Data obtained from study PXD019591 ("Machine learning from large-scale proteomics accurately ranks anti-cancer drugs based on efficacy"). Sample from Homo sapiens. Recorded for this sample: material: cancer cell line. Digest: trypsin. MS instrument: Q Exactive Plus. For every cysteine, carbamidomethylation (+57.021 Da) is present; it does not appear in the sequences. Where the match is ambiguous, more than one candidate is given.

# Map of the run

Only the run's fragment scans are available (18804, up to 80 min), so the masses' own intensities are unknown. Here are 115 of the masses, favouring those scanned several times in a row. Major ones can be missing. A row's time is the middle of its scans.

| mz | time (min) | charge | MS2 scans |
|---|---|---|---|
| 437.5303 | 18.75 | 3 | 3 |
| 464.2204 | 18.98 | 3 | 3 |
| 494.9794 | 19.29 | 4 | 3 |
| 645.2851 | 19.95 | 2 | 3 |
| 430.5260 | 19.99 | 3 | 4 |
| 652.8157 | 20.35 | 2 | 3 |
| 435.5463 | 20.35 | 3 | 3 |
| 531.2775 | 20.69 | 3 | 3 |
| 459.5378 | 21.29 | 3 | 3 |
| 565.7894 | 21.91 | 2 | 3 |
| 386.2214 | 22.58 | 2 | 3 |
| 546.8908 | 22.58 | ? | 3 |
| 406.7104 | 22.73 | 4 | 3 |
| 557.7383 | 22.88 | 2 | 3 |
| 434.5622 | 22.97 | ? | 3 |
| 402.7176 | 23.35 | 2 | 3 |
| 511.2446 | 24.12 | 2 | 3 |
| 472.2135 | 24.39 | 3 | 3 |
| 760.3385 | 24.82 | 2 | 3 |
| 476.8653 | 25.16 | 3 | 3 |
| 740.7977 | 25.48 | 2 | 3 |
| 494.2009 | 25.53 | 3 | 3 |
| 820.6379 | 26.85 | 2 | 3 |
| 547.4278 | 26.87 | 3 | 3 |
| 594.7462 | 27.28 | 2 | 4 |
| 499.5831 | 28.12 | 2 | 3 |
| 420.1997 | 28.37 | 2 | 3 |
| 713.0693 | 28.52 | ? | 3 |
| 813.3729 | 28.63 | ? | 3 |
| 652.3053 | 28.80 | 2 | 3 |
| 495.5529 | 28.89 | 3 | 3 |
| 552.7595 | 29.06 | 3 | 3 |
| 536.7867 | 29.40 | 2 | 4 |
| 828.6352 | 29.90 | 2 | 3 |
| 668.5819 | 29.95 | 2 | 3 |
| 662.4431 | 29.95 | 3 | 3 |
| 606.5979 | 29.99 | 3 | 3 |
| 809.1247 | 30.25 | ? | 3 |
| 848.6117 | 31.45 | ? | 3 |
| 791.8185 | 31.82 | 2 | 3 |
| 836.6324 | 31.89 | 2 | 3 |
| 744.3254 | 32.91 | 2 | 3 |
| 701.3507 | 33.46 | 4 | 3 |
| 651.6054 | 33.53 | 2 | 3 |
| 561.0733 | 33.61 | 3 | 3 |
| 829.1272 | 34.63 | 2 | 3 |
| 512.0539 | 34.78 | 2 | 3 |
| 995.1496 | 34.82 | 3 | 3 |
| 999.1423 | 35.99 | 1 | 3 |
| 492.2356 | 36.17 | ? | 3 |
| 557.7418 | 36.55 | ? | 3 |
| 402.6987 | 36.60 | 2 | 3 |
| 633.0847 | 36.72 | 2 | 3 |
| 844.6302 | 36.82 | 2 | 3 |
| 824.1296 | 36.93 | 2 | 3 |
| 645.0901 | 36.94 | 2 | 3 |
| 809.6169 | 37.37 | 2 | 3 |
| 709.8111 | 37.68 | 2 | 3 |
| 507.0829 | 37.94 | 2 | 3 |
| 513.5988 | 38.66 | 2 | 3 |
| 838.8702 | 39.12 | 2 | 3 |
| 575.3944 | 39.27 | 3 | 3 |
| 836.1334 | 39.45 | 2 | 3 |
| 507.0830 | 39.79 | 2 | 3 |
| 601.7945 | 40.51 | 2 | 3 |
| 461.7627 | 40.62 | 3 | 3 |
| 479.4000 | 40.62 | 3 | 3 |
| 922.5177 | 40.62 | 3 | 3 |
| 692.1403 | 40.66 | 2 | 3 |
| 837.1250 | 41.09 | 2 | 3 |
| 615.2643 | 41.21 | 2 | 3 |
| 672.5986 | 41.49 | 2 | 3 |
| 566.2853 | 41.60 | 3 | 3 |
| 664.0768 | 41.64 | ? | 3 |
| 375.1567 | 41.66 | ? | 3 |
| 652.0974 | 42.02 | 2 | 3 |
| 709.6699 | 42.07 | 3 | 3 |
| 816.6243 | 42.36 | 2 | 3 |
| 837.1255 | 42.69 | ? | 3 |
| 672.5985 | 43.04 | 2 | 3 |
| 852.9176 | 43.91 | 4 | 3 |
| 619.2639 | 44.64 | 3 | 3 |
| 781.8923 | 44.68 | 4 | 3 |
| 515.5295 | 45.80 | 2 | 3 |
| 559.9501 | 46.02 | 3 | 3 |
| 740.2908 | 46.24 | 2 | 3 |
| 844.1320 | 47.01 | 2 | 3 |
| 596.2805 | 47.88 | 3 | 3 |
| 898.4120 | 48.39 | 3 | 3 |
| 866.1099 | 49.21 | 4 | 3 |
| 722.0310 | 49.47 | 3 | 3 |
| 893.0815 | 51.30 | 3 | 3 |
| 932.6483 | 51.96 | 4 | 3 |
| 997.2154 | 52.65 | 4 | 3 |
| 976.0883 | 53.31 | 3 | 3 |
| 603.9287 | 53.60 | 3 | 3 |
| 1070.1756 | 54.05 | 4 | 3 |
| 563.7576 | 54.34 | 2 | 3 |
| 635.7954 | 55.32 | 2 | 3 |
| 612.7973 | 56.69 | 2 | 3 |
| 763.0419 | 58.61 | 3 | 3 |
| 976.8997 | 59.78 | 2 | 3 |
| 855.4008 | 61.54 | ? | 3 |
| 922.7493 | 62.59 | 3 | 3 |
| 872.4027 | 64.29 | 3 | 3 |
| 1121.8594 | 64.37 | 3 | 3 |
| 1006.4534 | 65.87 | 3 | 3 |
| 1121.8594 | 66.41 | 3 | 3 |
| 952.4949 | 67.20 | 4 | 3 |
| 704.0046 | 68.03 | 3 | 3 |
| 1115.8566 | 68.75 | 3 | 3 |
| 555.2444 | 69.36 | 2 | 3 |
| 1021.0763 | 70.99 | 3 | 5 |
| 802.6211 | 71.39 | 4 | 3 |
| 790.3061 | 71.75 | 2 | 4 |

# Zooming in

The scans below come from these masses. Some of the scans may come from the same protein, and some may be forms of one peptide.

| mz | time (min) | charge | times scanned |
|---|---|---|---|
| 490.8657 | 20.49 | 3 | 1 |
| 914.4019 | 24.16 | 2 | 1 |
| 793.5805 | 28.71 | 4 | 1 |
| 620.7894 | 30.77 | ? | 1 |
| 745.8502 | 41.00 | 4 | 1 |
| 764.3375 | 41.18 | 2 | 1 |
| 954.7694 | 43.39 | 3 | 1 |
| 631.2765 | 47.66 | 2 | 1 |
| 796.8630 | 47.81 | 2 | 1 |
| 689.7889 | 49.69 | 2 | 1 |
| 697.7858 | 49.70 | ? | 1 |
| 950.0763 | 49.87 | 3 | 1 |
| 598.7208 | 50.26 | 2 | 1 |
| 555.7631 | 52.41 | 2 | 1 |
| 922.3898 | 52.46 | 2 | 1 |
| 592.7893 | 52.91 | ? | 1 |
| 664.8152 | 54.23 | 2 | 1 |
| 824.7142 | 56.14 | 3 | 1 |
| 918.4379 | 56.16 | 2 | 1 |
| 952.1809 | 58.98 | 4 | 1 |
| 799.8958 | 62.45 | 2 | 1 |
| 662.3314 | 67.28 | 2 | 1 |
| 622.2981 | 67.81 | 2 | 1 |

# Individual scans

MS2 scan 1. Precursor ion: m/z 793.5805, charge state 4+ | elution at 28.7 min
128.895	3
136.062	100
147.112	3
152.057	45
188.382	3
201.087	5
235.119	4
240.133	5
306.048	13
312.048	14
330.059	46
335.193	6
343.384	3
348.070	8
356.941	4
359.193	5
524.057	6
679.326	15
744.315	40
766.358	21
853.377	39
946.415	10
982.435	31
Likeliest peptide: GSLTPHPAACDKDGQTDS(+79.97)AAEESSSQETSK
P(correct): 0.40
Not ruled out: GSLTPHPAACDKDGQT(+79.97)DSAAEESSSQETSK, probability 0.30; GSLT(+79.97)PHPAACDKDGQTDSAAEESSSQETSK, probability 0.15; GS(+79.97)LTPHPAACDKDGQTDSAAEESSSQETSK, probability 0.05
Source protein: Peregrin (BRPF1, P55201)
Peak assignments, assuming the first: y9 (982.44) | y7 (766.36) | y6 (679.33) | b19-H3PO4++ (946.42) | y3 (335.19) | b4 (359.19) | b3-H2O (240.13) | y1 (147.11)

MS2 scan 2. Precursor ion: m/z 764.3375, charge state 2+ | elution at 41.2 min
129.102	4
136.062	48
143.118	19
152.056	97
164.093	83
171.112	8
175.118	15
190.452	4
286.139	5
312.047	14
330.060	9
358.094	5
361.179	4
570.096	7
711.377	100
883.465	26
Likeliest peptide: GLDSSSTAPS(+79.97)ALGER
P(correct): 0.85
Source protein: Period circadian protein homolog 1 (PER1, O15534)
Peak assignments: y7-H3PO4 (711.38) | y9-H3PO4 (883.47) | a2 (143.12) | y1 (175.12) | b2 (171.11) | b3 (286.14) | y3 (361.18)

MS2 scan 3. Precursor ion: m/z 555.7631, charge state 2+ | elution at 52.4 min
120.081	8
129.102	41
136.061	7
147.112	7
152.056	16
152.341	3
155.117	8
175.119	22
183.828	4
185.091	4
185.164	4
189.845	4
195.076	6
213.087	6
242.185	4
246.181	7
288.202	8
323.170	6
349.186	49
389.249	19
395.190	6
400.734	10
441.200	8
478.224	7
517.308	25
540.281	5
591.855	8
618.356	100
Likeliest peptide: (-17.03)-QTS(+79.97)ITQTIR
P(correct): 0.95
Source protein: Inactive rhomboid protein 1 (RHBDF1, Q96CC6)
Peak assignments: y5 (618.36) | y4 (517.31) | y1 (175.12) | y3 (389.25) | y7-H3PO4++ (400.73) | y2 (288.20) | b2-H2O (195.08) | b4-H3PO4 (395.19) | b2 (213.09) | a2 (185.09)

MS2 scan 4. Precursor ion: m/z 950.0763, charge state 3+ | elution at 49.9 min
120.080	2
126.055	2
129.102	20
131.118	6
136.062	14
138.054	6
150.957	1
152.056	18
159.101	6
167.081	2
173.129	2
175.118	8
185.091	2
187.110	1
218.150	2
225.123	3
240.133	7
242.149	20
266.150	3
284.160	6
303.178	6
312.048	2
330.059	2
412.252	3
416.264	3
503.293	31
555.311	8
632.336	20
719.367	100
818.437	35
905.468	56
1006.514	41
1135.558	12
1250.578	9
Likeliest peptide: LQKPS(+79.97)VFGNDSDDDDETSVSESLQR
P(correct): 0.60
Not ruled out: LQKPSVFGNDS(+79.97)DDDDETSVSESLQR, probability 0.40
Source protein: Nuclear speckle splicing regulatory protein 1 (NSRP1, Q9H0G5)
Peak assignments, assuming the first: y6 (719.37) | y8 (905.47) | y9 (1006.51) | y7 (818.44) | y4 (503.29) | b2 (242.15) | y5 (632.34) | y10 (1135.56) | y11 (1250.58) | y1 (175.12) | y2 (303.18) | b2-NH3 (225.12) | y3 (416.26) | imm. F (120.08) | int. SV (187.11)

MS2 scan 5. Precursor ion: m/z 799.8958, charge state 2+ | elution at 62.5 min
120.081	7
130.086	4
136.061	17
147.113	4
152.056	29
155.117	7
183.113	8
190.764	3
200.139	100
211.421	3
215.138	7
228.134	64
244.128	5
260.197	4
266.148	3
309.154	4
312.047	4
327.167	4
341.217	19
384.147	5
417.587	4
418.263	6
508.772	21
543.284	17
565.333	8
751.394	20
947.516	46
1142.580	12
Likeliest peptide: NIIGSS(+79.97)PVADFSAIK
P(correct): 0.95
Source protein: Epidermal growth factor receptor substrate 15 (EPS15, P42566)
Peak assignments: a2 (200.14) | b2 (228.13) | y9 (947.52) | y10-H3PO4++ (508.77) | y7 (751.39) | b3 (341.22) | y5 (565.33) | imm. F (120.08) | y4 (418.26) | y2 (260.20) | y1-NH3 (130.09) | y1 (147.11)

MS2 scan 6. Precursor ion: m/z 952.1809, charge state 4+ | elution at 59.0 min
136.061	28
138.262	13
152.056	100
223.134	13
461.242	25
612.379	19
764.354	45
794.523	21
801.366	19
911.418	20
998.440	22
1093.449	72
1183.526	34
Likeliest peptide: STST(+79.97)PNVHM(+15.99)VSTTAPMDSNLIQLTGQSFSTDAAGSR
P(correct): 0.15
Not ruled out: S(+79.97)TSTPNVHM(+15.99)VSTTAPMDSNLIQLTGQSFSTDAAGSR, probability 0.10; STS(+79.97)TPNVHM(+15.99)VSTTAPMDSNLIQLTGQSFSTDAAGSR, probability 0.05; STSTPNVHM(+15.99)VS(+79.97)TTAPMDSNLIQLTGQSFSTDAAGSR, probability 0.05
Source protein: Serine/threonine-protein kinase A-Raf (ARAF, P10398), if the peptide is right
Peak assignments, assuming the first: y8 (764.35) | y12 (1183.53) | y5 (461.24) | y10 (998.44) | y9 (911.42)

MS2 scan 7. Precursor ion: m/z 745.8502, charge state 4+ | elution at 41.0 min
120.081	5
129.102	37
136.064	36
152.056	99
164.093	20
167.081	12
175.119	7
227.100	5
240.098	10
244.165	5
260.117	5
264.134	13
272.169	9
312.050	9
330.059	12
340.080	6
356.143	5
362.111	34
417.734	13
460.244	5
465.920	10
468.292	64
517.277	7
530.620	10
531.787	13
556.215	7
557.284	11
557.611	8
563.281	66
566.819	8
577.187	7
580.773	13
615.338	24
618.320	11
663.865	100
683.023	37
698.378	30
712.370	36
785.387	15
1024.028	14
Likeliest peptide: AFKPEETSSNSDPPS(+79.97)PPVLNNSHPVPR
P(correct): 0.80
Source protein: Zinc finger C3H1 domain-containing protein (ZFC3H1, O60293), if the peptide is right
Peak assignments: y12++ (663.87) | y15+++ (563.28) | y4 (468.29) | int. PPS(+79.97) (362.11) | y13-H3PO4++ (698.38) | y11++ (615.34) | b7-H2O (785.39) | y2 (272.17) | y10++ (566.82) | y9++ (517.28) | y1 (175.12) | int. PPS(+79.97)PP (556.22) | int. PEE (356.14) | imm. F (120.08)

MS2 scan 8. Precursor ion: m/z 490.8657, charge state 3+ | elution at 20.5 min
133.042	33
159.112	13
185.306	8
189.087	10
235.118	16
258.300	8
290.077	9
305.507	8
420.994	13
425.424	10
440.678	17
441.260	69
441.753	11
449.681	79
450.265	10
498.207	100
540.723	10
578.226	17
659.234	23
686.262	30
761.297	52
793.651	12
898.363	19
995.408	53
Likeliest peptide: VSECPHTY(+79.97)QNR
P(correct): 0.99
Source protein: Receptor-type tyrosine-protein kinase FLT3 (FLT3, P36888)
Peak assignments: y7++ (498.21) | y6++ (449.68) | y7 (995.41) | y5 (761.30) | imm. C(cam) (133.04) | y10++ (686.26) | y6 (898.36) | y6-H2O++ (440.68) | y8++ (578.23) | int. PH (235.12) | a2 (159.11)

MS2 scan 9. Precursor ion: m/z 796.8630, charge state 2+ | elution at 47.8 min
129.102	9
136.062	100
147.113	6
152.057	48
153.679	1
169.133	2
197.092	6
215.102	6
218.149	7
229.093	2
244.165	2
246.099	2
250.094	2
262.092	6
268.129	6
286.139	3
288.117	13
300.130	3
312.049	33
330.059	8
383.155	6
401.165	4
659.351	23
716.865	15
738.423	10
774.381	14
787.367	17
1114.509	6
Likeliest peptide: (+42.01)-ATADTPAPASSGLS(+79.97)PK
P(correct): 0.55
Not ruled out: (+42.01)-ATADTPAPASS(+79.97)GLSPK, probability 0.15; (+42.01)-ATADTPAPAS(+79.97)SGLSPK, probability 0.10; (+42.01)-ATADT(+79.97)PAPASSGLSPK, probability 0.10
Source protein: Zinc finger C3H1 domain-containing protein (ZFC3H1, O60293)
Peak assignments, assuming the first: y1-H2O (129.10) | b4-H2O (383.16) | b2-H2O (197.09) | b3-H2O (268.13) | y1 (147.11) | b2 (215.10) | b4 (401.17) | b3 (286.14) | y2 (244.17)

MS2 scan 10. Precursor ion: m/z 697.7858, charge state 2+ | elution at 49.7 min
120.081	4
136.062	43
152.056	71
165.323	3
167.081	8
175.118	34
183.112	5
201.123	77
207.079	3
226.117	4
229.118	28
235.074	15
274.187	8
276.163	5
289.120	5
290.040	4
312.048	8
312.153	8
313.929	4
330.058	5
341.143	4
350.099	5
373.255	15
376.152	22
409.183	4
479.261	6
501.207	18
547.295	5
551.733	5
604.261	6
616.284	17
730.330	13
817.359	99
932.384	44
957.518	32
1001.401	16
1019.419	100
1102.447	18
Likeliest peptide: DIM(+15.99)SDSNY(+79.97)VVR
P(correct): 0.99
Source protein: Receptor-type tyrosine-protein kinase FLT3 (FLT3, P36888)
Peak assignments: y8 (1019.42) | y6 (817.36) | a2 (201.12) | y7 (932.38) | y1 (175.12) | b2 (229.12) | b3 (376.15) | y9-CH4SO (1102.45) | y8-H2O++ (501.21) | y4 (616.28) | y8-H2O (1001.40) | y3 (373.26) | int. M(+15.99)S (235.07) | y5 (730.33) | b3-CH4SO (312.15) | y2 (274.19) | int. M(+15.99)SD (350.10) | y6++ (409.18) | int. M(+15.99)S-CO (207.08)

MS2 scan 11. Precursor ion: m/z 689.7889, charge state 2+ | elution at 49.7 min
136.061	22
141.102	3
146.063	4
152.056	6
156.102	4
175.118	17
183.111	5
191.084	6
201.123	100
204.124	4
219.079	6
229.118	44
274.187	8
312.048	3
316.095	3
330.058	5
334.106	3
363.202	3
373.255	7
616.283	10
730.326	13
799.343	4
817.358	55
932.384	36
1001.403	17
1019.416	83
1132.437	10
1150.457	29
Against scan 10, the neutral mass is about 15.99 Da lighter. Shared peaks include scan 10's y1, y2, y3, y4, y5, y6, y7 and y8.
Likeliest peptide: DIMSDSNY(+79.97)VVR
P(correct): 0.99
Source protein: Receptor-type tyrosine-protein kinase FLT3 (FLT3, P36888)
Peak assignments: a2 (201.12) | y8 (1019.42) | y6 (817.36) | b2 (229.12) | y7 (932.38) | y9 (1150.46) | y8-H2O (1001.40) | y1 (175.12) | y5 (730.33) | y4 (616.28) | y9-H2O (1132.44) | y2 (274.19) | y3 (373.26) | int. MS-CO (191.08) | int. MS (219.08) | y6-H2O (799.34) | int. MSD-H2O (316.10) | int. MSD (334.11)

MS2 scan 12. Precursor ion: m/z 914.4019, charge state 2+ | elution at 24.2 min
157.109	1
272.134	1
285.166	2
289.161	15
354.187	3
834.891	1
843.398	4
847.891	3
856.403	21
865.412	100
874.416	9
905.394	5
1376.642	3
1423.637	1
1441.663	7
Likeliest peptide: RQS(+79.97)SGSATNVASTPDNR
P(correct): 0.55
Source protein: CLIP-associating protein 1 (CLASP1, Q7Z460), if the peptide is right
Peak assignments: prec-H3PO4++ (865.41) | y2 (289.16) | b15-H3PO4 (1441.66) | prec-H2O++ (905.39) | y14 (1376.64) | b3-H3PO4 (354.19) | b2 (285.17) | y2-NH3 (272.13) | y1-H2O (157.11)

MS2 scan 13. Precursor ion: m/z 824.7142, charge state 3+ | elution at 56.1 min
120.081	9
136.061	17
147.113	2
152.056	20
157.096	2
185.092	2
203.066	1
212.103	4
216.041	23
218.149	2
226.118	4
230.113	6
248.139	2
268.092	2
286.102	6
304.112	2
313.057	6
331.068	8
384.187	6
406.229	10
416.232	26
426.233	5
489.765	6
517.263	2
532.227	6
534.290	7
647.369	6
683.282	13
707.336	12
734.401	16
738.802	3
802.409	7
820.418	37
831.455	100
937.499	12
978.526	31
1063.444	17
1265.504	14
Likeliest peptide: TPQGPPEIY(+79.97)SDTQFPSLQSTAK
P(correct): 0.90
Not ruled out: TPQGPPEIYS(+79.97)DTQFPSLQSTAK, probability 0.05
Source protein: Protein CDV3 homolog (CDV3, Q9UKY7)
Peak assignments, assuming the first: y8 (831.46) | b8 (820.42) | y9 (978.53) | y8++ (416.23) | imm. Y(ph) (216.04) | b9 (1063.44) | y7 (734.40) | b11 (1265.50) | b7 (707.34) | y4 (406.23) | imm. F (120.08) | int. Y(+79.97)S (331.07) | y5 (534.29) | b8-H2O (802.41) | int. Y(+79.97)S-H2O (313.06) | int. TQ (230.11) | int. SDT-H2O (286.10) | y6 (647.37) | y9++ (489.77) | b4 (384.19) | int. PSLQ (426.23) | int. TQ-H2O (212.10) | int. PQ (226.12) | y5-NH3 (517.26) | int. PS (185.09) | int. PS-CO (157.10) | y1 (147.11) | y2 (218.15) | int. SDT (304.11) | int. SD (203.07)

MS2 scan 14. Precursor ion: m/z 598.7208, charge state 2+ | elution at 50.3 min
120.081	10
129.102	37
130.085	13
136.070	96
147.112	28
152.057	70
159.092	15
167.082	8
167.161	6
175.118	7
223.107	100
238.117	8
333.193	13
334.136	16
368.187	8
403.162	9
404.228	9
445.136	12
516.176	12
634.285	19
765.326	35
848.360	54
Likeliest peptide: SYT(+79.97)MDDAWK
P(correct): 0.90
Not ruled out: S(+79.97)YTMDDAWK, probability 0.10
Source protein: LIM domain only protein 7 (LMO7, Q8WWI1)
Peak assignments, assuming the first: a2 (223.11) | y7-H3PO4 (848.36) | y1-H2O (129.10) | y6 (765.33) | y1 (147.11) | y5 (634.29) | b3-H3PO4 (334.14) | imm. W (159.09) | y2 (333.19) | y1-NH3 (130.09) | y3 (404.23)

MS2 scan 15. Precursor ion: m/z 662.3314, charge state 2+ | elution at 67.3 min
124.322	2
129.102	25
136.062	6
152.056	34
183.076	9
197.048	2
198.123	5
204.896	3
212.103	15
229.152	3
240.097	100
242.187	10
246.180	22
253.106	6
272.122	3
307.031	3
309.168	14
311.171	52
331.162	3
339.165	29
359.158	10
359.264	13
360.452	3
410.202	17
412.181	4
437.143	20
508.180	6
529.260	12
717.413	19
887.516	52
Likeliest peptide: none found

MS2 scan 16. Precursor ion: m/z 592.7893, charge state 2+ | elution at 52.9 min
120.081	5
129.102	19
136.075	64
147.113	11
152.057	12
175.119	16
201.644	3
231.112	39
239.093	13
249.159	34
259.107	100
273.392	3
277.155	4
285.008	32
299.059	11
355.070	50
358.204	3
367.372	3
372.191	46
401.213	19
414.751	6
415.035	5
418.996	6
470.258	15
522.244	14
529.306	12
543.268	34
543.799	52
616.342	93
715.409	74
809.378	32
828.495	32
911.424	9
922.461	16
Likeliest peptide: (+42.01)-S(+79.97)FLVSKPER
P(correct): 0.99
Source protein: STE20-related kinase adapter protein alpha (STRADA, Q7RTN6)
Peak assignments: b2-H3PO4 (259.11) | y5 (616.34) | y6 (715.41) | prec-H3PO4++ (543.80) | b3-H3PO4 (372.19) | y7 (828.50) | y3 (401.21) | y1 (175.12) | y4 (529.31) | y7++ (414.75) | imm. F (120.08) | y6++ (358.20)

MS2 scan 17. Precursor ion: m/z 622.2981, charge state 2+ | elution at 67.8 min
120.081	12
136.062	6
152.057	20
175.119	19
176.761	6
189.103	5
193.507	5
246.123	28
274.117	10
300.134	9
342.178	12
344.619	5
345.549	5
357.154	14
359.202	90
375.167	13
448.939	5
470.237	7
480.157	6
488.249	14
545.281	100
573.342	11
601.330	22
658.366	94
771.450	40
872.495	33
Likeliest peptide: GS(+79.97)FTLLWPSR
P(correct): 0.98
Source protein: Unconventional myosin-Ig (MYO1G, B0I1T2)
Peak assignments: y4 (545.28) | y5 (658.37) | y3 (359.20) | y6 (771.45) | y7 (872.50) | b6-H3PO4 (601.33) | y1 (175.12) | b5-H3PO4 (488.25) | b4-H3PO4 (375.17) | imm. F (120.08) | y3-NH3 (342.18) | b3-H3PO4 (274.12)

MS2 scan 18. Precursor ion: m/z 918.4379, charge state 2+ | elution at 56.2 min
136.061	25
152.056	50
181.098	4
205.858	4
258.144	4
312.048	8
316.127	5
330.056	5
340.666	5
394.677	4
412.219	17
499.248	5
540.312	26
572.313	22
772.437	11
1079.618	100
Likeliest peptide: S(+79.97)LSAASCPPISLPAAASR
P(correct): 0.55
Not ruled out: SLS(+79.97)AASCPPISLPAAASR, probability 0.25; SLSAAS(+79.97)CPPISLPAAASR, probability 0.10
Source protein: Glycine--tRNA ligase (GARS1, P41250)
Peak assignments, assuming the first: y11 (1079.62) | y11++ (540.31) | y6 (572.31) | b5-H3PO4 (412.22) | y8 (772.44) | b6-H3PO4 (499.25)

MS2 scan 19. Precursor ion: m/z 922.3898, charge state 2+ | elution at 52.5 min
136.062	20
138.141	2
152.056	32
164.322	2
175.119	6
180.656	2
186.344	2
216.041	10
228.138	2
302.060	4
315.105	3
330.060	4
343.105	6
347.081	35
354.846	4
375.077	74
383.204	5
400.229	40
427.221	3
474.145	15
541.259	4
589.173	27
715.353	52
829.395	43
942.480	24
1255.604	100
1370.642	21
Likeliest peptide: MY(+79.97)VDPSEINPSMPQR
P(correct): 0.99
Source protein: 1-phosphatidylinositol 4,5-bisphosphate phosphodiesterase gamma-2 (PLCG2, P16885)
Peak assignments: y11 (1255.60) | b2 (375.08) | y6 (715.35) | y7 (829.40) | y3 (400.23) | a2 (347.08) | b4 (589.17) | y8 (942.48) | y12 (1370.64) | b3 (474.15) | imm. Y(ph) (216.04) | y1 (175.12) | int. Y(+79.97)V (343.11) | y3-NH3 (383.20) | int. PSEIN (541.26) | int. PSEI (427.22)

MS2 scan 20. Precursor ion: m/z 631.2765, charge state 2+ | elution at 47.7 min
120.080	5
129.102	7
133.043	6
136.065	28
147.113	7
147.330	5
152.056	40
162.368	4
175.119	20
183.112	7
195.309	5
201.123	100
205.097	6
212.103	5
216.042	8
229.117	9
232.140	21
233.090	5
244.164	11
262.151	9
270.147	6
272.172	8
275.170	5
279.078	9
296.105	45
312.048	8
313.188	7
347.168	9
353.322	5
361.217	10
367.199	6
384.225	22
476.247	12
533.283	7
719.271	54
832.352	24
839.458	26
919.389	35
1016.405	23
Likeliest peptide: DINSLY(+79.97)DVSR
P(correct): 0.99
Source protein: 1-phosphatidylinositol 4,5-bisphosphate phosphodiesterase gamma-2 (PLCG2, P16885)
Peak assignments: a2 (201.12) | y5 (719.27) | y7 (919.39) | y6 (832.35) | y8-NH3 (1016.41) | y1 (175.12) | y4 (476.25) | y3 (361.22) | b2 (229.12) | y2 (262.15) | imm. Y(ph) (216.04)

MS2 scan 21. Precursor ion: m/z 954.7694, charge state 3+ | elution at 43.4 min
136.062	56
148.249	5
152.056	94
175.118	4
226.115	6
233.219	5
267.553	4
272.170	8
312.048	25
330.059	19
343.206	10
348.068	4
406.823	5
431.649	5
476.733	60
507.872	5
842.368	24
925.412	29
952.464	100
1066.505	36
Likeliest peptide: TGSGGPGNHPHGPDASAEGLNPY(+79.97)GLVAPR
P(correct): 0.60
Source protein: Fermitin family homolog 3 (FERMT3, Q86UX7), if the peptide is right
Peak assignments: y8 (952.46) | y8++ (476.73) | y9 (1066.51) | y3 (343.21) | y2 (272.17) | y1 (175.12)

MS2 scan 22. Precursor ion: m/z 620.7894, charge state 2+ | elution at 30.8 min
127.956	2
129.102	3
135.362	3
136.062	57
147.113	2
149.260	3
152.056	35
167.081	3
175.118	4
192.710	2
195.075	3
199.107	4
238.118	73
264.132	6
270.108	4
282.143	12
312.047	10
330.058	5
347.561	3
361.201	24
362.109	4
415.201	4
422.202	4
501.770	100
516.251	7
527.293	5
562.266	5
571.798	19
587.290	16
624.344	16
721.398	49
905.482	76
Likeliest peptide: S(+79.97)APPSPPPPGTR
P(correct): 0.99
Source protein: G-protein-signaling modulator 3 (GPSM3, Q9Y4H4)
Peak assignments: y10++ (501.77) | y9 (905.48) | b3-H3PO4 (238.12) | y7 (721.40) | y7++ (361.20) | prec-H3PO4++ (571.80) | y6 (624.34) | int. PPS (282.14) | int. PPS-H2O (264.13) | y5 (527.29) | y1 (175.12) | b5-H3PO4 (422.20)

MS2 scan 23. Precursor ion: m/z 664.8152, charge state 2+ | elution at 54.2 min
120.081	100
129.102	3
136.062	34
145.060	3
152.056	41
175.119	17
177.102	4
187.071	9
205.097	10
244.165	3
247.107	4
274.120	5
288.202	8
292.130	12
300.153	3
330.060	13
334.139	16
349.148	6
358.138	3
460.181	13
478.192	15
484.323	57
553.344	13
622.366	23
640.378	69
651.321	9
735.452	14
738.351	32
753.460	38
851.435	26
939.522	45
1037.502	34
Likeliest peptide: SGFGEISS(+79.97)PVIR
P(correct): 0.99
Source protein: Nuclear pore complex protein Nup107 (NUP107, P57740)
Peak assignments: imm. F (120.08) | y6-H3PO4 (640.38) | y4 (484.32) | y9-H3PO4 (939.52) | y7-H3PO4 (753.46) | y9 (1037.50) | y6 (738.35) | y7 (851.44) | y1 (175.12) | int. FGE (334.14) | b5 (478.19) | b5-H2O (460.18) | y5-H3PO4 (553.34) | b3 (292.13) | int. GF (205.10) | y5 (651.32) | int. GE (187.07) | y2 (288.20) | b4 (349.15) | b3-H2O (274.12) | int. GF-CO (177.10) | int. GEI (300.15) | b2 (145.06)

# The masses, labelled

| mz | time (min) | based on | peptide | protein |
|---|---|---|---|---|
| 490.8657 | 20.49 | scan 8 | VSECPHTY(+79.97)QNR | FLT3 |
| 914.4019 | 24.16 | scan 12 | RQS(+79.97)SGSATNVASTPDNR (uncertain) | CLASP1, if the peptide is right |
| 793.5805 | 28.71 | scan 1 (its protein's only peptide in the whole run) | GSLTPHPAACDKDGQTDS(+79.97)AAEESSSQETSK (site uncertain) | BRPF1 (rests on one peptide) |
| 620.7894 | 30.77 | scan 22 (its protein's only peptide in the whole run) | S(+79.97)APPSPPPPGTR | GPSM3 (rests on one peptide) |
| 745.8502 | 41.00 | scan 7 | AFKPEETSSNSDPPS(+79.97)PPVLNNSHPVPR (uncertain) | ZFC3H1, if the peptide is right |
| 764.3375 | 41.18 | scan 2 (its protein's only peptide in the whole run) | GLDSSSTAPS(+79.97)ALGER | PER1 (rests on one peptide) |
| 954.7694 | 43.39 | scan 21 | TGSGGPGNHPHGPDASAEGLNPY(+79.97)GLVAPR (uncertain) | FERMT3, if the peptide is right |
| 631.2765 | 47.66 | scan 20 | DINSLY(+79.97)DVSR | PLCG2 |
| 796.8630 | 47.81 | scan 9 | (+42.01)-ATADTPAPASSGLS(+79.97)PK (site uncertain) | ZFC3H1 |
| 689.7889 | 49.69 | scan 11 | DIMSDSNY(+79.97)VVR | FLT3 |
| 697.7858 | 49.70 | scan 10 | DIM(+15.99)SDSNY(+79.97)VVR | FLT3 |
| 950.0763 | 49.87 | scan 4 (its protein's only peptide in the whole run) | LQKPS(+79.97)VFGNDSDDDDETSVSESLQR (site uncertain) | NSRP1 (rests on one peptide) |
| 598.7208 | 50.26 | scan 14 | SYT(+79.97)MDDAWK (site uncertain) | LMO7 |
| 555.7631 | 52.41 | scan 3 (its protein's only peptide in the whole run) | (-17.03)-QTS(+79.97)ITQTIR | RHBDF1 (rests on one peptide) |
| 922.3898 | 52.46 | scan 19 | MY(+79.97)VDPSEINPSMPQR | PLCG2 |
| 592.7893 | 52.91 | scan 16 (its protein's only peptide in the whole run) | (+42.01)-S(+79.97)FLVSKPER | STRADA (rests on one peptide) |
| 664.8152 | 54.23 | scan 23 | SGFGEISS(+79.97)PVIR | NUP107 |
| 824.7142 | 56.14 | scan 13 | TPQGPPEIY(+79.97)SDTQFPSLQSTAK (site uncertain) | CDV3 |
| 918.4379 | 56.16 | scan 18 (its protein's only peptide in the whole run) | S(+79.97)LSAASCPPISLPAAASR (site uncertain) | GARS1 (rests on one peptide) |
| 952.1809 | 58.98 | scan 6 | STST(+79.97)PNVHM(+15.99)VSTTAPMDSNLIQLTGQSFSTDAAGSR (only a guess) | ARAF, if the peptide is right |
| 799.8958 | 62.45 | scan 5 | NIIGSS(+79.97)PVADFSAIK | EPS15 |
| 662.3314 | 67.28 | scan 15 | not assigned | - |
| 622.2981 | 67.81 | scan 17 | GS(+79.97)FTLLWPSR | MYO1G |

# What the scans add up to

- Scans 8, 10 and 11: 2 peptides of Receptor-type tyrosine-protein kinase FLT3 (FLT3, P36888). These scans cover residues 835-845 and 962-972 of its 993 residues.
- Scans 19 and 20: 2 peptides of 1-phosphatidylinositol 4,5-bisphosphate phosphodiesterase gamma-2 (PLCG2, P16885). These scans cover residues 748-772 of its 1265 residues.